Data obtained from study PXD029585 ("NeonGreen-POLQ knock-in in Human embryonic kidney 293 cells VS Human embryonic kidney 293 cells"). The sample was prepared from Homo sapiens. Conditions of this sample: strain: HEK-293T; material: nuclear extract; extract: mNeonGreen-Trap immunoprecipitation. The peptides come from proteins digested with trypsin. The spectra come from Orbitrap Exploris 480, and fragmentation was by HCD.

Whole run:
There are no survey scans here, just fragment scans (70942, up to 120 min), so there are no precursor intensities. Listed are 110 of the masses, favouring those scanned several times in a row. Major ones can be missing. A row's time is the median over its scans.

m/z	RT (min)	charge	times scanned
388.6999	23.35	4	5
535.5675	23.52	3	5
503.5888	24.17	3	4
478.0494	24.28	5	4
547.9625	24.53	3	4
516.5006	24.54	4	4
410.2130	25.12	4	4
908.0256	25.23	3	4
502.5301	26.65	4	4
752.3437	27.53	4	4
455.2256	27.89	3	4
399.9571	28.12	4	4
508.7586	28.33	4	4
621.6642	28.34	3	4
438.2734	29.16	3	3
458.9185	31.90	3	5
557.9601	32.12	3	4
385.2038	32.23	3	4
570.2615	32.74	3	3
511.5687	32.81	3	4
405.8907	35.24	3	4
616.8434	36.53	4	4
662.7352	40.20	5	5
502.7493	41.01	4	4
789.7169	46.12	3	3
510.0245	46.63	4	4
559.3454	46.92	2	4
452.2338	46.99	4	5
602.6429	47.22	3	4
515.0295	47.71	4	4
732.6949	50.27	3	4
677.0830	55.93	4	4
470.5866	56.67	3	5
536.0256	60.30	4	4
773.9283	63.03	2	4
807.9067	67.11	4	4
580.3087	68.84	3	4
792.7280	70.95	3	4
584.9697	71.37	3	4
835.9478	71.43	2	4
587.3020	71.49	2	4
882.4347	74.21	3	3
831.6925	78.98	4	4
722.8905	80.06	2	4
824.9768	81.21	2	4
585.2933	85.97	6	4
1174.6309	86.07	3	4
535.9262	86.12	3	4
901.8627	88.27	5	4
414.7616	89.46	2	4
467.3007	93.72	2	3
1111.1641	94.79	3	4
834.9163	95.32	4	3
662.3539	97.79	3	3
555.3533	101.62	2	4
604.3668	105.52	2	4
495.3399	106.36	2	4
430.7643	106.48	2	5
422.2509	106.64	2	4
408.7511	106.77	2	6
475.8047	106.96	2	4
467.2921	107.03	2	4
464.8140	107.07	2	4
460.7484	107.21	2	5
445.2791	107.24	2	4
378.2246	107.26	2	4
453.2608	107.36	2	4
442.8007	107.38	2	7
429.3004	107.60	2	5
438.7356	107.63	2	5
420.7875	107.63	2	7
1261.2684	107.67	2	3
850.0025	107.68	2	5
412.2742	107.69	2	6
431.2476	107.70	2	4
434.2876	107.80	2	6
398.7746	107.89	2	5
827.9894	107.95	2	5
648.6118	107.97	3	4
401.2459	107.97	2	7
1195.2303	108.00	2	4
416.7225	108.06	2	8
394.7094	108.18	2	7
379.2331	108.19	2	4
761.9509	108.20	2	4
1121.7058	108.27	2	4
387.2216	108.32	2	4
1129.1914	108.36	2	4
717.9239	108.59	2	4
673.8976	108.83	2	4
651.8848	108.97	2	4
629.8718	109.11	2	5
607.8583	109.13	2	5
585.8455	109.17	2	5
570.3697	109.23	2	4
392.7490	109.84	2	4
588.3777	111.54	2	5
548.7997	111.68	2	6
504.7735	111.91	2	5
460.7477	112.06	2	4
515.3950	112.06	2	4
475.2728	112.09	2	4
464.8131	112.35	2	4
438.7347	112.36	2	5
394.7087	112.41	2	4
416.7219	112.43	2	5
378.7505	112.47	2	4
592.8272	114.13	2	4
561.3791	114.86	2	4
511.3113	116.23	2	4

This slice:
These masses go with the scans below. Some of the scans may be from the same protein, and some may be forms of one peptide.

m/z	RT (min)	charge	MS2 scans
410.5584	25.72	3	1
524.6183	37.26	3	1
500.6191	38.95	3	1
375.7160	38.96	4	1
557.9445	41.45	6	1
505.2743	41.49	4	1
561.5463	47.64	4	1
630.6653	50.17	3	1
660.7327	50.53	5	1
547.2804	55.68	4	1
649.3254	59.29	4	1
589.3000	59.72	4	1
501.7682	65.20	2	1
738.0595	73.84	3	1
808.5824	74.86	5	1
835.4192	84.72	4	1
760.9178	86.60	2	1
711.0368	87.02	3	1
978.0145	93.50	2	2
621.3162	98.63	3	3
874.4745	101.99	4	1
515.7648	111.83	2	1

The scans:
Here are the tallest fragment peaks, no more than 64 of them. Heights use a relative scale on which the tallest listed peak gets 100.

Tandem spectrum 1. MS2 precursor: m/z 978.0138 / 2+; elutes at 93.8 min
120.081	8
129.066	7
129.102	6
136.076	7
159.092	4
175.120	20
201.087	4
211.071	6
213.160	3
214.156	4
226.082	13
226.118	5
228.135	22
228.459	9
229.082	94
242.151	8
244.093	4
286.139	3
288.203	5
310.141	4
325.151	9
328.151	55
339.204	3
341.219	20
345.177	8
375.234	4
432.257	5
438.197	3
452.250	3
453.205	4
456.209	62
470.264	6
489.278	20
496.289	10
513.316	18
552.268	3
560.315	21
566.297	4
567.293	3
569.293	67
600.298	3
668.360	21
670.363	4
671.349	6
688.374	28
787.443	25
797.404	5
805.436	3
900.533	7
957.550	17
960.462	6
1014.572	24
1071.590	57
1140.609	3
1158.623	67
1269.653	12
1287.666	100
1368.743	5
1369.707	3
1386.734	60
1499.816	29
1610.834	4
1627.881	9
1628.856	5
Proposed peptide: GLGVWFPGSATPPGLM[Oxidation]VPR
Confidence in the match: possible
Next best: KPRM[Oxidation]GLFHHHHQGLSR at M+1 - unlikely
From: Gametogenetin (GGN, Q86UU5), if the peptide is right
Matched peaks (first sequence): immonium F at 120.081 | immonium W at 159.092 | y(1) at 175.120 | b(3) at 228.135 | y(6)-17 at 671.349 | y(6) at 688.374 | y(15)-18 at 1610.834 | y(15) at 1628.856

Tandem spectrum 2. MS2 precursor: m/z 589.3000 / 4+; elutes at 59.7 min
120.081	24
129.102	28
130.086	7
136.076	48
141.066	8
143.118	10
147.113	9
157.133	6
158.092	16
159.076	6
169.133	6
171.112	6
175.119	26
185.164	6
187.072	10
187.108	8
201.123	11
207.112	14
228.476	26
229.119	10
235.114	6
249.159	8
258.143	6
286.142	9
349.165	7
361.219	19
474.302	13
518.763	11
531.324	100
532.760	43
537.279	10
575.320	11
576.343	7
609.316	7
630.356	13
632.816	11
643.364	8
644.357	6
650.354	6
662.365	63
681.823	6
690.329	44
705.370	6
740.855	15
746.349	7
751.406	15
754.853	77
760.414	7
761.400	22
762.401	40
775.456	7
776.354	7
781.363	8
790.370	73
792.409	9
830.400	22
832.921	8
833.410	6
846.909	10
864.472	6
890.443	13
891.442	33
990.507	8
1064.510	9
Proposed peptide: RELSENTPHLSDEALMGLSVR
Confidence in the match: confident
From: Transcription factor MafF (MAFF, Q9ULX9)
Matched peaks: internal GL-28 at 143.118 | y(1)-17 at 158.092 | internal GL at 171.112 | y(1) at 175.119 | internal SV at 187.108 | internal LS at 201.123 | internal GLS at 258.143 | y(3) at 361.219 | y(4) at 474.302 | y(5) at 531.324 | b(9)(2+) at 532.760 | b(11)(2+) at 632.816 | y(6)-18 at 644.357 | y(6) at 662.365 | b(12)-17(2+) at 681.823 | b(12)(2+) at 690.329 | y(13)-18(2+) at 705.370 | b(13)(2+) at 754.853 | y(7) at 775.456 | b(14)-18(2+) at 781.363 | b(14)(2+) at 790.370 | b(7) at 830.400 | b(15)(2+) at 846.909 | b(9) at 1064.510

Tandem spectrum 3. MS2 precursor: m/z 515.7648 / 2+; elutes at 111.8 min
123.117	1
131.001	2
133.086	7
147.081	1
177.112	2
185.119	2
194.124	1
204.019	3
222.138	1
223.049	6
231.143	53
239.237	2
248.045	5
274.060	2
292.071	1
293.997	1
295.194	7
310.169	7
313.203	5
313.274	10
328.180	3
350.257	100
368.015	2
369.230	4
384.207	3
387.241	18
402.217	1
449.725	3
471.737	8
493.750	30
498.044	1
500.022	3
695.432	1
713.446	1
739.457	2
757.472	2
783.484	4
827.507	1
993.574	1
Proposed peptide: unidentified

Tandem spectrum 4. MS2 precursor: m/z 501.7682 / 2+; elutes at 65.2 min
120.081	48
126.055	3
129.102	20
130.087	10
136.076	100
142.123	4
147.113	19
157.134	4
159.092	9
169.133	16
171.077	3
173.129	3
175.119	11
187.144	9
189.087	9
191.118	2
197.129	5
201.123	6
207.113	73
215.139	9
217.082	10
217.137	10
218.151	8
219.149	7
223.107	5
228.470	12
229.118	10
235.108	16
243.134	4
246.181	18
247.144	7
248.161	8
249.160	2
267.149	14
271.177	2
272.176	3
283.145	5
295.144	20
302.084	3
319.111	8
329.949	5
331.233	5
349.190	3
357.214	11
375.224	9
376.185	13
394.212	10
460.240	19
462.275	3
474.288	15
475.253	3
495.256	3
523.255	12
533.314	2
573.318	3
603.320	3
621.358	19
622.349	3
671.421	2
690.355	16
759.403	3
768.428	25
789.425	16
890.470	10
Proposed peptide: AYFFVEVK
Confidence in the match: confident
From: Isoform 4 of Mediator of RNA polymerase II transcription subunit 25 (MED25, Q71SY5-4)
Matched peaks: immonium F at 120.081 | y(1)-18 at 129.102 | y(1)-17 at 130.087 | immonium Y at 136.076 | y(1) at 147.113 | internal VE-28 at 201.123 | a(2) at 207.113 | internal FV-28 at 219.149 | internal VE at 229.118 | b(2) at 235.108 | y(2) at 246.181 | internal FV at 247.144 | internal FF-28 at 267.149 | internal FF at 295.144 | y(3)-18 at 357.214 | y(3) at 375.224 | internal FVE at 376.185 | internal FFV at 394.212 | y(4) at 474.288 | internal FVEV at 475.253 | internal FFVE at 523.255 | y(5) at 621.358 | y(6) at 768.428

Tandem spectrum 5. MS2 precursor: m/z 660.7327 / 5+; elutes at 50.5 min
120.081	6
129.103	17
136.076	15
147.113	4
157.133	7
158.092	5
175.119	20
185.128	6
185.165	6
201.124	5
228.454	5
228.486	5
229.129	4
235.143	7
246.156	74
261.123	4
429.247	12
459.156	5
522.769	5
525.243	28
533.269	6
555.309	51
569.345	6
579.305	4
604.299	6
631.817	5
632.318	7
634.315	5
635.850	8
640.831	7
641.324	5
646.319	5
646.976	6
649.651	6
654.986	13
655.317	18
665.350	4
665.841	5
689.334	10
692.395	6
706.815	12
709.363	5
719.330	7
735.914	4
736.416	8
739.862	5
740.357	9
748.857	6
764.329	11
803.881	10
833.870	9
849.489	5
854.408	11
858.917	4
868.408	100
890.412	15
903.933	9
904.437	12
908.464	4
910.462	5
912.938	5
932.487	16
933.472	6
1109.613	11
Proposed peptide: QEKEAEEAAKGLPDMDSSILIHHNGGIPANK
Confidence in the match: probable
From: Macoilin (MACO1, Q8N5G2)
Matched peaks: y(1)-18 at 129.103 | y(1) at 147.113 | y(4) at 429.247 | y(10)(2+) at 522.769 | y(11)(2+) at 579.305 | b(12)-17(2+) at 634.315 | y(12)(2+) at 635.850 | y(13)(2+) at 692.395 | y(14)(2+) at 735.914 | b(14)-18(2+) at 739.862 | b(14)-17(2+) at 740.357 | b(14)(2+) at 748.857

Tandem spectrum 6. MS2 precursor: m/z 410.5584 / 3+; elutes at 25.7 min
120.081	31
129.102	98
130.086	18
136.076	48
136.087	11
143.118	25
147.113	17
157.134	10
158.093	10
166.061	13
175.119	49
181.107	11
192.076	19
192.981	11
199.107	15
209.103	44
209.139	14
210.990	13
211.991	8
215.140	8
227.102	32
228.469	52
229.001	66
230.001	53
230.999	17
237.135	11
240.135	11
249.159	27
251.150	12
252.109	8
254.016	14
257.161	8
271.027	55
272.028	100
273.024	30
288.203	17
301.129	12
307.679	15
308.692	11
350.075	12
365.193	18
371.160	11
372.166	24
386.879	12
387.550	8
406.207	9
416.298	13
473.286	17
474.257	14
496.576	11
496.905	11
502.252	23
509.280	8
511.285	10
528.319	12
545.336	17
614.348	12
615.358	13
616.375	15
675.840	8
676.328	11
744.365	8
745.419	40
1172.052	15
Proposed peptide: AHYIEAEKLR
Confidence in the match: confident
From: Homeobox protein SIX2 (SIX2, Q9NPC8)
Matched peaks: immonium Y at 136.076 | y(1)-17 at 158.093 | y(1) at 175.119 | a(2) at 181.107 | b(2) at 209.103 | y(2) at 288.203 | y(5)(2+) at 308.692 | b(3) at 372.166 | y(9)(3+) at 386.879 | y(3) at 416.298 | y(8)(2+) at 511.285 | y(4)-17 at 528.319 | y(4) at 545.336 | y(5) at 616.375 | y(6) at 745.419

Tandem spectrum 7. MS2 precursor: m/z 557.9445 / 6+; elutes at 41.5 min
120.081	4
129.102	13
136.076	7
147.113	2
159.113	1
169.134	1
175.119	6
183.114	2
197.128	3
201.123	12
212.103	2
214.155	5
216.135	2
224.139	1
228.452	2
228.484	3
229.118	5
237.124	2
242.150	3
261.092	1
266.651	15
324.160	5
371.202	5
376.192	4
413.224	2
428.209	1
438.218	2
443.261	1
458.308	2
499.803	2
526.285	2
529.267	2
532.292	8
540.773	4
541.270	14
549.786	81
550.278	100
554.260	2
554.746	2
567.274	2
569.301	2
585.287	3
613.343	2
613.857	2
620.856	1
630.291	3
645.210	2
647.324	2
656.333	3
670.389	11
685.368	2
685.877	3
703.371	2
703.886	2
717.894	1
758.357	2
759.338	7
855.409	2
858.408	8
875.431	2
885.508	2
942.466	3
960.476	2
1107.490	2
Proposed peptide: CTSKSPSTHKDLM[Oxidation]ENCIPNNQLSKPDALVR
Confidence in the match: possible
From: Macoilin (MACO1, Q8N5G2), if the peptide is right
Matched peaks: y(1) at 175.119 | y(8)(2+) at 443.261 | y(4) at 458.308 | y(9)(2+) at 499.803 | y(29)(6+) at 540.773 | y(11)(2+) at 620.856 | y(6) at 670.389 | y(13)-17(2+) at 717.894 | y(8) at 885.508

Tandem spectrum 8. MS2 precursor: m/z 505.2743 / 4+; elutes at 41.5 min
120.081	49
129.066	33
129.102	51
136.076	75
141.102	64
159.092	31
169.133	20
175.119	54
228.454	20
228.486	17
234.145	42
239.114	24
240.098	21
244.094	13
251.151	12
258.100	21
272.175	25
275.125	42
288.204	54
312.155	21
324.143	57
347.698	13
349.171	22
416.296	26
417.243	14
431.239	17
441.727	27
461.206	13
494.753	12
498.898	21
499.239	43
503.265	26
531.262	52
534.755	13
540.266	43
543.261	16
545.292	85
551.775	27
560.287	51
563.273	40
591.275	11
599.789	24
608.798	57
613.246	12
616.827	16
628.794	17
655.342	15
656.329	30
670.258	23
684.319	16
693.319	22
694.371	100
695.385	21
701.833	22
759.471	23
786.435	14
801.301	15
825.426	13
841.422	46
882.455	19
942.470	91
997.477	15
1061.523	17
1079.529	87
Proposed peptide: KHNLGINNNNILQPVDSK
Confidence in the match: probable
From: Macoilin (MACO1, Q8N5G2)
Matched peaks: y(1)-18 at 129.102 | y(2) at 234.145 | y(3) at 349.171 | b(9)-17(2+) at 494.753 | b(9)(2+) at 503.265 | y(5) at 545.292 | b(10)-17(2+) at 551.775 | b(10)(2+) at 560.287 | b(11)(2+) at 616.827 | y(6)-18 at 655.342 | y(6)-17 at 656.329 | y(7) at 786.435
Further peaks fit a co-eluting peptide: QQMGADGMYDKLR/3 at m/z 504.90, with y(1) at 175.119 | y(2) at 288.204 | y(3) at 416.296 | y(6) at 825.426 | y(7) at 882.455 | y(8) at 997.477

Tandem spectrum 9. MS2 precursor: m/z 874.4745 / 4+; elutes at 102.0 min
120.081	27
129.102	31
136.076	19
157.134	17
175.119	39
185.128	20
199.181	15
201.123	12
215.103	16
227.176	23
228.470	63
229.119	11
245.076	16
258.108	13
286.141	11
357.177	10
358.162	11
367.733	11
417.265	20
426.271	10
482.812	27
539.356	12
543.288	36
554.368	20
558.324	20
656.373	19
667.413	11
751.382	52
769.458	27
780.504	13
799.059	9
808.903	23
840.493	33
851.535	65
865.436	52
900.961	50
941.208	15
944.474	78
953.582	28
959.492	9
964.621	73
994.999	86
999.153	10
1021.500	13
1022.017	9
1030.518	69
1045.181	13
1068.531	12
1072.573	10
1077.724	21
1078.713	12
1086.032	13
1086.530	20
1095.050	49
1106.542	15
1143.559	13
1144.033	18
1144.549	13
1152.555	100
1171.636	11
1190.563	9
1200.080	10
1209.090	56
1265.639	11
Proposed peptide: ALIKQPTVLILDEATSALDAESERVVQEALDR at M+1
Confidence in the match: probable
From: Mitochondrial potassium channel ATP-binding subunit (ABCB8, Q9NUT2)
Matched peaks: a(2) at 157.134 | y(1) at 175.119 | b(2) at 185.128 | internal LI-28 at 199.181 | internal TV at 201.123 | internal LI at 227.176 | internal LD at 229.119 | internal DE at 245.076 | internal QE at 258.108 | internal VQE at 357.177 | internal LDE at 358.162 | b(7)-18(2+) at 367.733 | b(8)-18(2+) at 417.265 | b(8)(2+) at 426.271 | b(9)(2+) at 482.812 | b(10)(2+) at 539.356 | b(5) at 554.368 | y(13)(2+) at 751.382 | y(14)(2+) at 808.903 | b(8) at 851.535 | y(15)(2+) at 865.436 | y(16)(2+) at 900.961 | y(17)(2+) at 944.474 | b(9) at 964.621 | y(18)(2+) at 994.999 | y(19)-18(2+) at 1021.500 | y(19)-17(2+) at 1022.017 | y(19)(2+) at 1030.518 | y(20)-18(2+) at 1086.032 | y(20)-17(2+) at 1086.530 | y(20)(2+) at 1095.050 | y(21)-18(2+) at 1143.559 | y(21)-17(2+) at 1144.033 | y(21)(2+) at 1152.555 | y(22)-18(2+) at 1200.080 | y(22)(2+) at 1209.090 | y(23)(2+) at 1265.639

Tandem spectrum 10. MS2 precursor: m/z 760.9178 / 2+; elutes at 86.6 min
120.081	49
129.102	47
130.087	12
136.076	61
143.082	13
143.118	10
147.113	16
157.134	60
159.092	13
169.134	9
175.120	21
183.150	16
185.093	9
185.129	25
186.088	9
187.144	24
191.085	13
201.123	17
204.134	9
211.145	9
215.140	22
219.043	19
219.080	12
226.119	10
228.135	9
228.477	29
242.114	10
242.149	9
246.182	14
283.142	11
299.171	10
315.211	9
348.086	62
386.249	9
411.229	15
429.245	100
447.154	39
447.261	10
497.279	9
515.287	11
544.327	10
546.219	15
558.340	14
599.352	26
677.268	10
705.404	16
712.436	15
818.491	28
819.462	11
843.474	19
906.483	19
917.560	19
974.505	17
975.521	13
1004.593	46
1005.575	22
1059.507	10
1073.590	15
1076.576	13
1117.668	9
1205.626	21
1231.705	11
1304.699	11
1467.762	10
Proposed peptide: SMANLSVLFGQVVR
Confidence in the match: confident
From: Mitochondrial potassium channel ATP-binding subunit (ABCB8, Q9NUT2)
Matched peaks: immonium F at 120.081 | y(1) at 175.120 | a(2) at 191.085 | b(2) at 219.080 | y(5) at 558.340 | y(6) at 705.404 | y(7) at 818.491 | y(8) at 917.560 | y(9) at 1004.593 | y(10) at 1117.668 | y(11) at 1231.705

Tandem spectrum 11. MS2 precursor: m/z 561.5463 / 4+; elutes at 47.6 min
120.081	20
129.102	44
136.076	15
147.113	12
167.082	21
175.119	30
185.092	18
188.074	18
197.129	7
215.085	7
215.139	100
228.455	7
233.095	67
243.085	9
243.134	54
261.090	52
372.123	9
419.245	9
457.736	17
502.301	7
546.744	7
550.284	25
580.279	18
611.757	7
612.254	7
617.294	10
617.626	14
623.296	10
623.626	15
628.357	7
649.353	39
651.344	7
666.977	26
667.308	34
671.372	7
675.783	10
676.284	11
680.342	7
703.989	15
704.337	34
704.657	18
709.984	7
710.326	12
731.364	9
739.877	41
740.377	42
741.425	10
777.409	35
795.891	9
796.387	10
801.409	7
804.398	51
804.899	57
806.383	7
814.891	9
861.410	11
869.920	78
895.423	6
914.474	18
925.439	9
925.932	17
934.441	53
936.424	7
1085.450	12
Proposed peptide: GIRSEMGQLRQENELLQNK
Confidence in the match: possible
From: Macoilin (MACO1, Q8N5G2), if the peptide is right
Matched peaks: y(1)-18 at 129.102 | y(1) at 147.113 | y(4) at 502.301 | b(7) at 731.364 | b(14)-17(2+) at 806.383 | b(14)(2+) at 814.891
Further peaks fit a co-eluting peptide: LEMEMEAARHEHQVMLMR/4 at m/z 561.02, with y(1) at 175.119 | b(2) at 243.134 | y(3) at 419.245 | y(4) at 550.284 | y(5) at 649.353 | y(6) at 777.409 | y(7) at 914.474

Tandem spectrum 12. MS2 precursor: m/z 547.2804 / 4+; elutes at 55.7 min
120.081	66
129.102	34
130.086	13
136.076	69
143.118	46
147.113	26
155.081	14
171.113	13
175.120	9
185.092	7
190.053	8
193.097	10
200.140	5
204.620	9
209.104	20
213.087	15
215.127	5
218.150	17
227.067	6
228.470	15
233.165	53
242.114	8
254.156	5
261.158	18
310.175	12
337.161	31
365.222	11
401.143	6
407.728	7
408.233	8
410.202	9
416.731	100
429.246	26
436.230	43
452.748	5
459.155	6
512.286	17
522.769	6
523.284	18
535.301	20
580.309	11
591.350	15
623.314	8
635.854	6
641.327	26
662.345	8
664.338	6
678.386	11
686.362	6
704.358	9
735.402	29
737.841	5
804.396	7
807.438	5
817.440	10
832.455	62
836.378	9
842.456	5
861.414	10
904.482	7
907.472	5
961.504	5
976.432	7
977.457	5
Compared with scan 5, the neutral mass is about 1113.53 Da lighter. Shared peaks include scan 5's y(1), y(4), y(10)(2+) and y(12)(2+).
Proposed peptide: GLPDMDSSILIHHNGGIPANK
Confidence in the match: probable
From: Macoilin (MACO1, Q8N5G2)
Matched peaks: y(1)-18 at 129.102 | y(1)-17 at 130.086 | a(2) at 143.118 | y(1) at 147.113 | b(2) at 171.113 | y(4)(2+) at 215.127 | y(2) at 261.158 | y(4) at 429.246 | y(10)(2+) at 522.769 | y(12)(2+) at 635.854 | y(9) at 907.472
Further peaks fit a co-eluting peptide: AHQVVEDGYEFFAK/3 at m/z 547.26, with b(2) at 209.104 | y(2) at 218.150 | b(3) at 337.161 | b(4) at 436.230 | y(4) at 512.286 | b(5) at 535.301 | y(5) at 641.327 | b(6) at 664.338 | y(6) at 804.396 | y(7) at 861.414

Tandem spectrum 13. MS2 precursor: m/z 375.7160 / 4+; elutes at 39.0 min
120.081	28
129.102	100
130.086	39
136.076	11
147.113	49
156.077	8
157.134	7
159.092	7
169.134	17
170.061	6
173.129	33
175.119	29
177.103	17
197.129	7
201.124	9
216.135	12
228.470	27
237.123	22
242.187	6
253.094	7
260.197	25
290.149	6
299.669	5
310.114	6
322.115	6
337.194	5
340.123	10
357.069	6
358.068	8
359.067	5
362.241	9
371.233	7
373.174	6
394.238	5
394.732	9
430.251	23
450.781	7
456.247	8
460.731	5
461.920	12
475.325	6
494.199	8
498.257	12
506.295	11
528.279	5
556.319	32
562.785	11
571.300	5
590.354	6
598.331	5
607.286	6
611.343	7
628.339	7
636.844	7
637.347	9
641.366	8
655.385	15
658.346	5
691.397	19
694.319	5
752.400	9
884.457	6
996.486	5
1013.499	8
Proposed peptide: VKEDQIRELELK
Confidence in the match: confident
From: Macoilin (MACO1, Q8N5G2)
Matched peaks: y(1)-18 at 129.102 | y(1)-17 at 130.086 | y(1) at 147.113 | y(2)-18 at 242.187 | y(2) at 260.197 | y(3)-18 at 371.233 | internal KED at 373.174 | y(6)(2+) at 394.238 | y(7)(2+) at 450.781 | y(8)-17(2+) at 506.295 | internal RELE at 528.279 | y(10)(2+) at 636.844 | y(10)(2+)+i at 637.347

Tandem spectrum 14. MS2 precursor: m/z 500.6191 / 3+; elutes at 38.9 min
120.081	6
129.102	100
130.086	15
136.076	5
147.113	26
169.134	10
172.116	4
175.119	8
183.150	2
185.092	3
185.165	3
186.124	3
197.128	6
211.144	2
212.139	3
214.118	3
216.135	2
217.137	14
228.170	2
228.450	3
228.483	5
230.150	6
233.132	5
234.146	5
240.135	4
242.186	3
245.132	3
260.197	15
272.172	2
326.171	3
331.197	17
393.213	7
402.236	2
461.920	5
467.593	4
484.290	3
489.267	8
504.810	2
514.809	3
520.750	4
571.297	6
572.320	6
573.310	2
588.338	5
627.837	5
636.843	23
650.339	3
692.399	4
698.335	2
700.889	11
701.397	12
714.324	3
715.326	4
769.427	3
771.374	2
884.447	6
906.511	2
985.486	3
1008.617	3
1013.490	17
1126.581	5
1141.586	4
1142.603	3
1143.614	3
Same neutral mass as scan 13, in a different charge state and at about the same time. Recurring here: that scan's y(1), y(2) and y(10)(2+).
Proposed peptide: VKEDQIRELELK
Confidence in the match: confident
From: Macoilin (MACO1, Q8N5G2)
Matched peaks: y(1)-18 at 129.102 | y(1)-17 at 130.086 | y(1) at 147.113 | b(2)-17 at 211.144 | b(2) at 228.170 | y(2)-18 at 242.186 | y(2) at 260.197 | y(11)(3+) at 467.593 | y(8)(2+) at 514.809 | y(9)(2+) at 572.320 | y(10)-18(2+) at 627.837 | y(10)(2+) at 636.843 | y(11)(2+) at 700.889 | y(11)(2+)+i at 701.397
Further peaks fit a co-eluting peptide: TKYPTQSGKPPLLVSAPSK/4 at m/z 500.54, with b(2) at 230.150 | y(2) at 234.146 | y(3) at 331.197 | b(3) at 393.213 | y(4) at 402.236 | y(5) at 489.267 | y(6) at 588.338

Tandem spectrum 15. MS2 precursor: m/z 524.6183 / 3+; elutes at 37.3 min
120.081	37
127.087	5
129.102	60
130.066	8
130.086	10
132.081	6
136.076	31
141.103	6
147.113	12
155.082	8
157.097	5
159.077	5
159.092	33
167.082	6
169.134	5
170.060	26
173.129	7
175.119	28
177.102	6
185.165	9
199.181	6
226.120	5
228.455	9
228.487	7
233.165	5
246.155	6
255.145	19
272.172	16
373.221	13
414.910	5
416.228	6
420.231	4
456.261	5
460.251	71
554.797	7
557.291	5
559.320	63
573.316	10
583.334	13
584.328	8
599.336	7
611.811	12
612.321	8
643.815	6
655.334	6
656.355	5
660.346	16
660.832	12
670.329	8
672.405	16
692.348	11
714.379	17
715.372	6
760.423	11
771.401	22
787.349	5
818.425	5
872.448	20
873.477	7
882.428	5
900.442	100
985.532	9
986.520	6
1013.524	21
Proposed peptide: LIRSEDGEIVSTPR
Confidence in the match: confident
From: Nuclear pore complex protein Nup160 (NUP160, Q12769)
Matched peaks: y(1) at 175.119 | a(2) at 199.181 | y(2)-17 at 255.145 | y(2) at 272.172 | y(3) at 373.221 | y(4) at 460.251 | y(5) at 559.320 | y(6) at 672.405 | b(6) at 714.379 | b(7) at 771.401 | a(8) at 872.448 | b(8)-18 at 882.428 | b(8) at 900.442 | a(9) at 985.532 | b(9) at 1013.524

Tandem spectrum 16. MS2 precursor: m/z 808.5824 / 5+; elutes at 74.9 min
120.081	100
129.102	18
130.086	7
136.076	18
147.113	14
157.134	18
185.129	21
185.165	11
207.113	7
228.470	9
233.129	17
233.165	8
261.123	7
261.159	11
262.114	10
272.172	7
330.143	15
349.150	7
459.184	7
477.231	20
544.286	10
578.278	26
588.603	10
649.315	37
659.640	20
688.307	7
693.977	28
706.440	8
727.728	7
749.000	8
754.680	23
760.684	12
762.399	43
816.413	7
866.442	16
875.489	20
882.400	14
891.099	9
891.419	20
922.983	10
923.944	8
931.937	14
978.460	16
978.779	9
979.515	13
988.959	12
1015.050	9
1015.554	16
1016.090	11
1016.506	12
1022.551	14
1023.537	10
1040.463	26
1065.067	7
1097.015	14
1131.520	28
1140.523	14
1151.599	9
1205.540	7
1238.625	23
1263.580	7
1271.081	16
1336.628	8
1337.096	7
Proposed peptide: SNNTSKPSHSVDAHTAEVNCLSFNPYSEFILATGSADK
Confidence in the match: probable
From: Histone-binding protein RBBP4 (RBBP4, Q09028)
Matched peaks: immonium F at 120.081 | y(1)-18 at 129.102 | y(1)-17 at 130.086 | immonium Y at 136.076 | y(1) at 147.113 | internal LA-28 at 157.134 | internal LA at 185.129 | internal PY-28 at 233.129 | internal FI-28 at 233.165 | internal PY at 261.123 | internal FI at 261.159 | internal NNT at 330.143 | internal SFN at 349.150 | y(5) at 477.231 | y(6) at 578.278 | b(17)(3+) at 588.603 | y(7) at 649.315 | b(19)(3+) at 659.640 | b(20)(3+) at 693.977 | b(22)(3+) at 760.684 | y(8) at 762.399 | y(9) at 875.489 | b(17)(2+) at 882.400 | y(17)(2+) at 923.944 | b(18)(2+) at 931.937 | b(19)(2+) at 988.959 | y(10) at 1022.551 | b(10) at 1040.463 | b(21)(2+) at 1097.015 | b(22)-18(2+) at 1131.520 | b(22)(2+) at 1140.523 | y(11) at 1151.599 | b(23)-17(2+) at 1205.540 | y(12) at 1238.625 | b(24)(2+) at 1271.081

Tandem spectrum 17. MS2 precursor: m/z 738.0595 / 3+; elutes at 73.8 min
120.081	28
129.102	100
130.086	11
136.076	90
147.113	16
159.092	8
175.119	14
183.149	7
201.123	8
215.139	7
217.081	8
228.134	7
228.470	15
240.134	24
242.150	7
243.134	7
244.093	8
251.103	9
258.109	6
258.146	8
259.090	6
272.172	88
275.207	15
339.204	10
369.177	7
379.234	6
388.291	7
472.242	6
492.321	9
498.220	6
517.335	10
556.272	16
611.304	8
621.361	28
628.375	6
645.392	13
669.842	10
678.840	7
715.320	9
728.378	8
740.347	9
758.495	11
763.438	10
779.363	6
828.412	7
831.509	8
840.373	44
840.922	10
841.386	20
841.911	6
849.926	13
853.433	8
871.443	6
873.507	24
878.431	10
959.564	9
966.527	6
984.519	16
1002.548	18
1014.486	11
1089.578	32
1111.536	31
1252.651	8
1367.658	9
Proposed peptide: AAPPALLEPLQPPTDVSQDPR
Confidence in the match: probable
From: Isoform 4 of Mediator of RNA polymerase II transcription subunit 25 (MED25, Q71SY5-4) (or a close relative)
Matched peaks: y(1) at 175.119 | b(3) at 240.134 | y(2) at 272.172 | internal PLQ at 339.204 | internal PPAL at 379.234 | internal PPALL at 492.321 | y(10)(2+) at 556.272 | internal PPALLE at 621.361 | b(8) at 763.438 | y(9) at 1014.486 | y(10) at 1111.536

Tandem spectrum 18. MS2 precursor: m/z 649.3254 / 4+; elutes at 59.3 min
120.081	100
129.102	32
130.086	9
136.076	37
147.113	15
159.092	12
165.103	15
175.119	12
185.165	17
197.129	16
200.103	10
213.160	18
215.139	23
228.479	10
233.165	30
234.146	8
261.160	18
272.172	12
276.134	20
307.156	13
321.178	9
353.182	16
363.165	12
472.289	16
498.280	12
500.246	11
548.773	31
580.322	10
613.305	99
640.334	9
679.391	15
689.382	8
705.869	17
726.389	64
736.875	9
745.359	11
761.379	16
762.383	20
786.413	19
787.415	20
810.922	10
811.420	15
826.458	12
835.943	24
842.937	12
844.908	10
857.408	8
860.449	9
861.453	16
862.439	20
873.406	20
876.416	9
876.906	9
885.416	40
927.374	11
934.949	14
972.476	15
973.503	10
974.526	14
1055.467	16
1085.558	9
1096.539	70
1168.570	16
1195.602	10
Proposed peptide: RLNNDLVGSTENLLKEDSCTASSK
Confidence in the match: probable
From: Macoilin (MACO1, Q8N5G2)
Matched peaks: y(1)-18 at 129.102 | y(1)-17 at 130.086 | y(1) at 147.113 | y(2) at 234.146 | b(5)(2+) at 307.156 | y(3) at 321.178 | b(4) at 498.280 | b(5) at 613.305 | b(6) at 726.389 | y(17)-18(2+) at 876.416 | y(17)-17(2+) at 876.906 | y(17)(2+) at 885.416 | y(9) at 927.374 | y(18)(2+) at 934.949 | y(10) at 1055.467

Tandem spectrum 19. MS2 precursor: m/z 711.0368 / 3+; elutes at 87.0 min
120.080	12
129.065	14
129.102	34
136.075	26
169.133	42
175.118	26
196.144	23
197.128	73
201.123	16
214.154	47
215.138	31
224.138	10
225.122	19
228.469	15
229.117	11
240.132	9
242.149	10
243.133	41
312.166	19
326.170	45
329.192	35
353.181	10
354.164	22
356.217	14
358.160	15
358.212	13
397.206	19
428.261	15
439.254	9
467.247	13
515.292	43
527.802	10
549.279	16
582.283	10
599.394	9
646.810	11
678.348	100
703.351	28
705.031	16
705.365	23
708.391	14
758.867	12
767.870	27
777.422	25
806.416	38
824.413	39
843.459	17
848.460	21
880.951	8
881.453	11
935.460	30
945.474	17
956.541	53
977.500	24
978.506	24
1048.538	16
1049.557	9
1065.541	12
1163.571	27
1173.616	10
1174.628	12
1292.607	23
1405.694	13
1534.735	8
Proposed peptide: QIEILELEDLEKECSLAR
Confidence in the match: confident
From: Nuclear pore complex protein Nup160 (NUP160, Q12769)
Matched peaks: y(1) at 175.118 | a(2) at 214.154 | b(2)-18 at 224.138 | b(2)-17 at 225.122 | b(2) at 242.149 | b(3)-18 at 353.181 | b(3)-17 at 354.164 | internal IEI at 356.217 | internal LED at 358.160 | y(4)-18 at 428.261 | b(4)-17 at 467.247 | y(5) at 549.279 | y(10)(2+) at 582.283 | y(11)(2+) at 646.810 | y(12)(2+) at 703.351 | precursor-18(3+) at 705.031 | precursor-17(3+) at 705.365 | b(6)-18 at 708.391 | y(13)-18(2+) at 758.867 | y(13)(2+) at 767.870 | y(7) at 806.416 | y(14)(2+) at 824.413 | y(15)(2+) at 880.951 | y(15)(2+)+i at 881.453 | y(8) at 935.460 | y(16)(2+) at 945.474 | y(9) at 1048.538 | b(9)-18 at 1065.541 | y(10) at 1163.571 | y(11) at 1292.607 | y(12) at 1405.694 | y(13) at 1534.735

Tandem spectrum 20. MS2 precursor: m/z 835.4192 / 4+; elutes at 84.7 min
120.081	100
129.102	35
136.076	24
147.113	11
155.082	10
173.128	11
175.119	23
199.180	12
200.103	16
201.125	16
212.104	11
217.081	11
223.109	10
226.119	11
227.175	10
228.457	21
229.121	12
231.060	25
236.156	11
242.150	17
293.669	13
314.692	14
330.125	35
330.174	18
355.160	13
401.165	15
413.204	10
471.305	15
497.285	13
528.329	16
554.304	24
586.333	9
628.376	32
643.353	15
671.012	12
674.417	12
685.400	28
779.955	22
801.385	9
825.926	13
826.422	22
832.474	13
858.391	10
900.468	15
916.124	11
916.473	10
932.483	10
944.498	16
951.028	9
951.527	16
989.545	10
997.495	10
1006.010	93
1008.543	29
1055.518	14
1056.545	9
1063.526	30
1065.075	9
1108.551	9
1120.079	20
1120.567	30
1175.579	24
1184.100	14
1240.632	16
Proposed peptide: unassigned

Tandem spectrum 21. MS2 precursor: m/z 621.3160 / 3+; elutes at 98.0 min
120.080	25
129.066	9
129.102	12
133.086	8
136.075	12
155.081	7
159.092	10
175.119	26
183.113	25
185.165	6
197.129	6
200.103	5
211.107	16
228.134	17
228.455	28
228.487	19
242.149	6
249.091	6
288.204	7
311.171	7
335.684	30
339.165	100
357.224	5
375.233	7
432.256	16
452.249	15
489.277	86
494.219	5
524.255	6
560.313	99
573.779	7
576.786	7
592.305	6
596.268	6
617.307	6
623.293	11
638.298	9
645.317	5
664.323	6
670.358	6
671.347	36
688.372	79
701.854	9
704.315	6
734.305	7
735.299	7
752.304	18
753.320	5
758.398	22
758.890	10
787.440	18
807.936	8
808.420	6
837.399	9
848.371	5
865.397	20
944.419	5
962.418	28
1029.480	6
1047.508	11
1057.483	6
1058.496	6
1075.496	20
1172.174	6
Proposed peptide: no confident match

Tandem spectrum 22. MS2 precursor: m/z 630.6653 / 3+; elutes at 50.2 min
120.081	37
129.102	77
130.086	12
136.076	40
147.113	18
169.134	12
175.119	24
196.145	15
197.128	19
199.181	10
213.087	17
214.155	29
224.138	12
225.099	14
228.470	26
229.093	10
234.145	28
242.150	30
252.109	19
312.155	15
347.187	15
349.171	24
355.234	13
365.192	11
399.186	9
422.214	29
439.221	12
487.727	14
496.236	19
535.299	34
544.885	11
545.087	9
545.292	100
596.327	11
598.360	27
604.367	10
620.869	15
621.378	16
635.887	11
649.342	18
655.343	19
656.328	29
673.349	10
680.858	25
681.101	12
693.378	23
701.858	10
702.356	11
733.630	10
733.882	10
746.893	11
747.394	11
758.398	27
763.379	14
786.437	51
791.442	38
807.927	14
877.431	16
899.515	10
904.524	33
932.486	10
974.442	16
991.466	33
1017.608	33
Relative to scan 8, this peptide measures about 128.09 Da lighter. The peaks in common include that scan's y(2), y(3), y(5) and y(7). Moved by the same mass, divided by the ion's charge: that scan's b(9)(2+) to 439.221 (b(8)(2+) here), b(10)(2+) to 496.236 (b(9)(2+) here).
Proposed peptide: HNLGINNNNILQPVDSK
Confidence in the match: confident
From: Macoilin (MACO1, Q8N5G2)
Matched peaks: y(1)-18 at 129.102 | y(1)-17 at 130.086 | y(1) at 147.113 | internal PV-28 at 169.134 | internal PV at 197.128 | internal LQ-28 at 214.155 | internal NN at 229.093 | y(2) at 234.145 | internal LQ at 242.150 | b(2) at 252.109 | internal PVD at 312.155 | b(3)-18 at 347.187 | y(3) at 349.171 | internal ILQ at 355.234 | b(3) at 365.192 | internal PVDS at 399.186 | b(4) at 422.214 | b(8)(2+) at 439.221 | b(9)-17(2+) at 487.727 | b(9)(2+) at 496.236 | b(5) at 535.299 | y(5) at 545.292 | b(6) at 649.342 | y(6)-18 at 655.343 | y(6)-17 at 656.328 | y(6) at 673.349 | b(7) at 763.379 | y(7) at 786.437 | b(8) at 877.431 | y(8) at 899.515 | b(9)-17 at 974.442 | b(9) at 991.466

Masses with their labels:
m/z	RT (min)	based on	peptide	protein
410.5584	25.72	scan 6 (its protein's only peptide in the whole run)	AHYIEAEKLR	SIX2 (rests on one peptide)
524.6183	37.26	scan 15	LIRSEDGEIVSTPR	NUP160
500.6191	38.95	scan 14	VKEDQIRELELK	MACO1
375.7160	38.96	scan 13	VKEDQIRELELK	MACO1
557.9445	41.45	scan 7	CTSKSPSTHKDLM[Oxidation]ENCIPNNQLSKPDALVR (uncertain)	MACO1, if the peptide is right
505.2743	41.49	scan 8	KHNLGINNNNILQPVDSK	MACO1
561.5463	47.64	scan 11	GIRSEMGQLRQENELLQNK (uncertain)	MACO1, if the peptide is right
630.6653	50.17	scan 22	HNLGINNNNILQPVDSK	MACO1
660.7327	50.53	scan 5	QEKEAEEAAKGLPDMDSSILIHHNGGIPANK	MACO1
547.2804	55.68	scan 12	GLPDMDSSILIHHNGGIPANK	MACO1
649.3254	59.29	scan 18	RLNNDLVGSTENLLKEDSCTASSK	MACO1
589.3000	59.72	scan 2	RELSENTPHLSDEALMGLSVR	MAFF
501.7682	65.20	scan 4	AYFFVEVK	MED25
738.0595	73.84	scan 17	AAPPALLEPLQPPTDVSQDPR	MED25 (or a close relative)
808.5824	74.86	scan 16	SNNTSKPSHSVDAHTAEVNCLSFNPYSEFILATGSADK	RBBP4
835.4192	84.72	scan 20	unassigned	-
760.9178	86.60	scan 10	SMANLSVLFGQVVR	ABCB8
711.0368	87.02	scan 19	QIEILELEDLEKECSLAR	NUP160
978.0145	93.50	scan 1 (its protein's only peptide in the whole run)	GLGVWFPGSATPPGLM[Oxidation]VPR (only a guess)	GGN, if the peptide is right (rests on one peptide)
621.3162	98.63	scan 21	unassigned	-
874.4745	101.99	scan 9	ALIKQPTVLILDEATSALDAESERVVQEALDR at M+1	ABCB8
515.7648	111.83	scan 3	unassigned	-

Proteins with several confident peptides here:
- Scans 4 and 17: 2 peptides of Isoform 4 of Mediator of RNA polymerase II transcription subunit 25 (MED25, Q71SY5-4). These scans cover residues 198-218 and 735-742 of its 793 residues. 1 of the peptides could also come from a close relative.
- Scans 5, 8, 12, 13, 14, 18 and 22: 6 peptides of Macoilin (MACO1, Q8N5G2). These scans cover residues 211-241, 265-282, 297-320 and 526-537 of its 664 residues. Scans 7 and 11 may belong here too.
- Scans 9 and 10: 2 peptides of Mitochondrial potassium channel ATP-binding subunit (ABCB8, Q9NUT2). These scans cover residues 424-437 and 625-656 of its 735 residues.
- Scans 15 and 19: 2 peptides of Nuclear pore complex protein Nup160 (NUP160, Q12769). These scans cover residues 946-959 and 1174-1191 of its 1436 residues.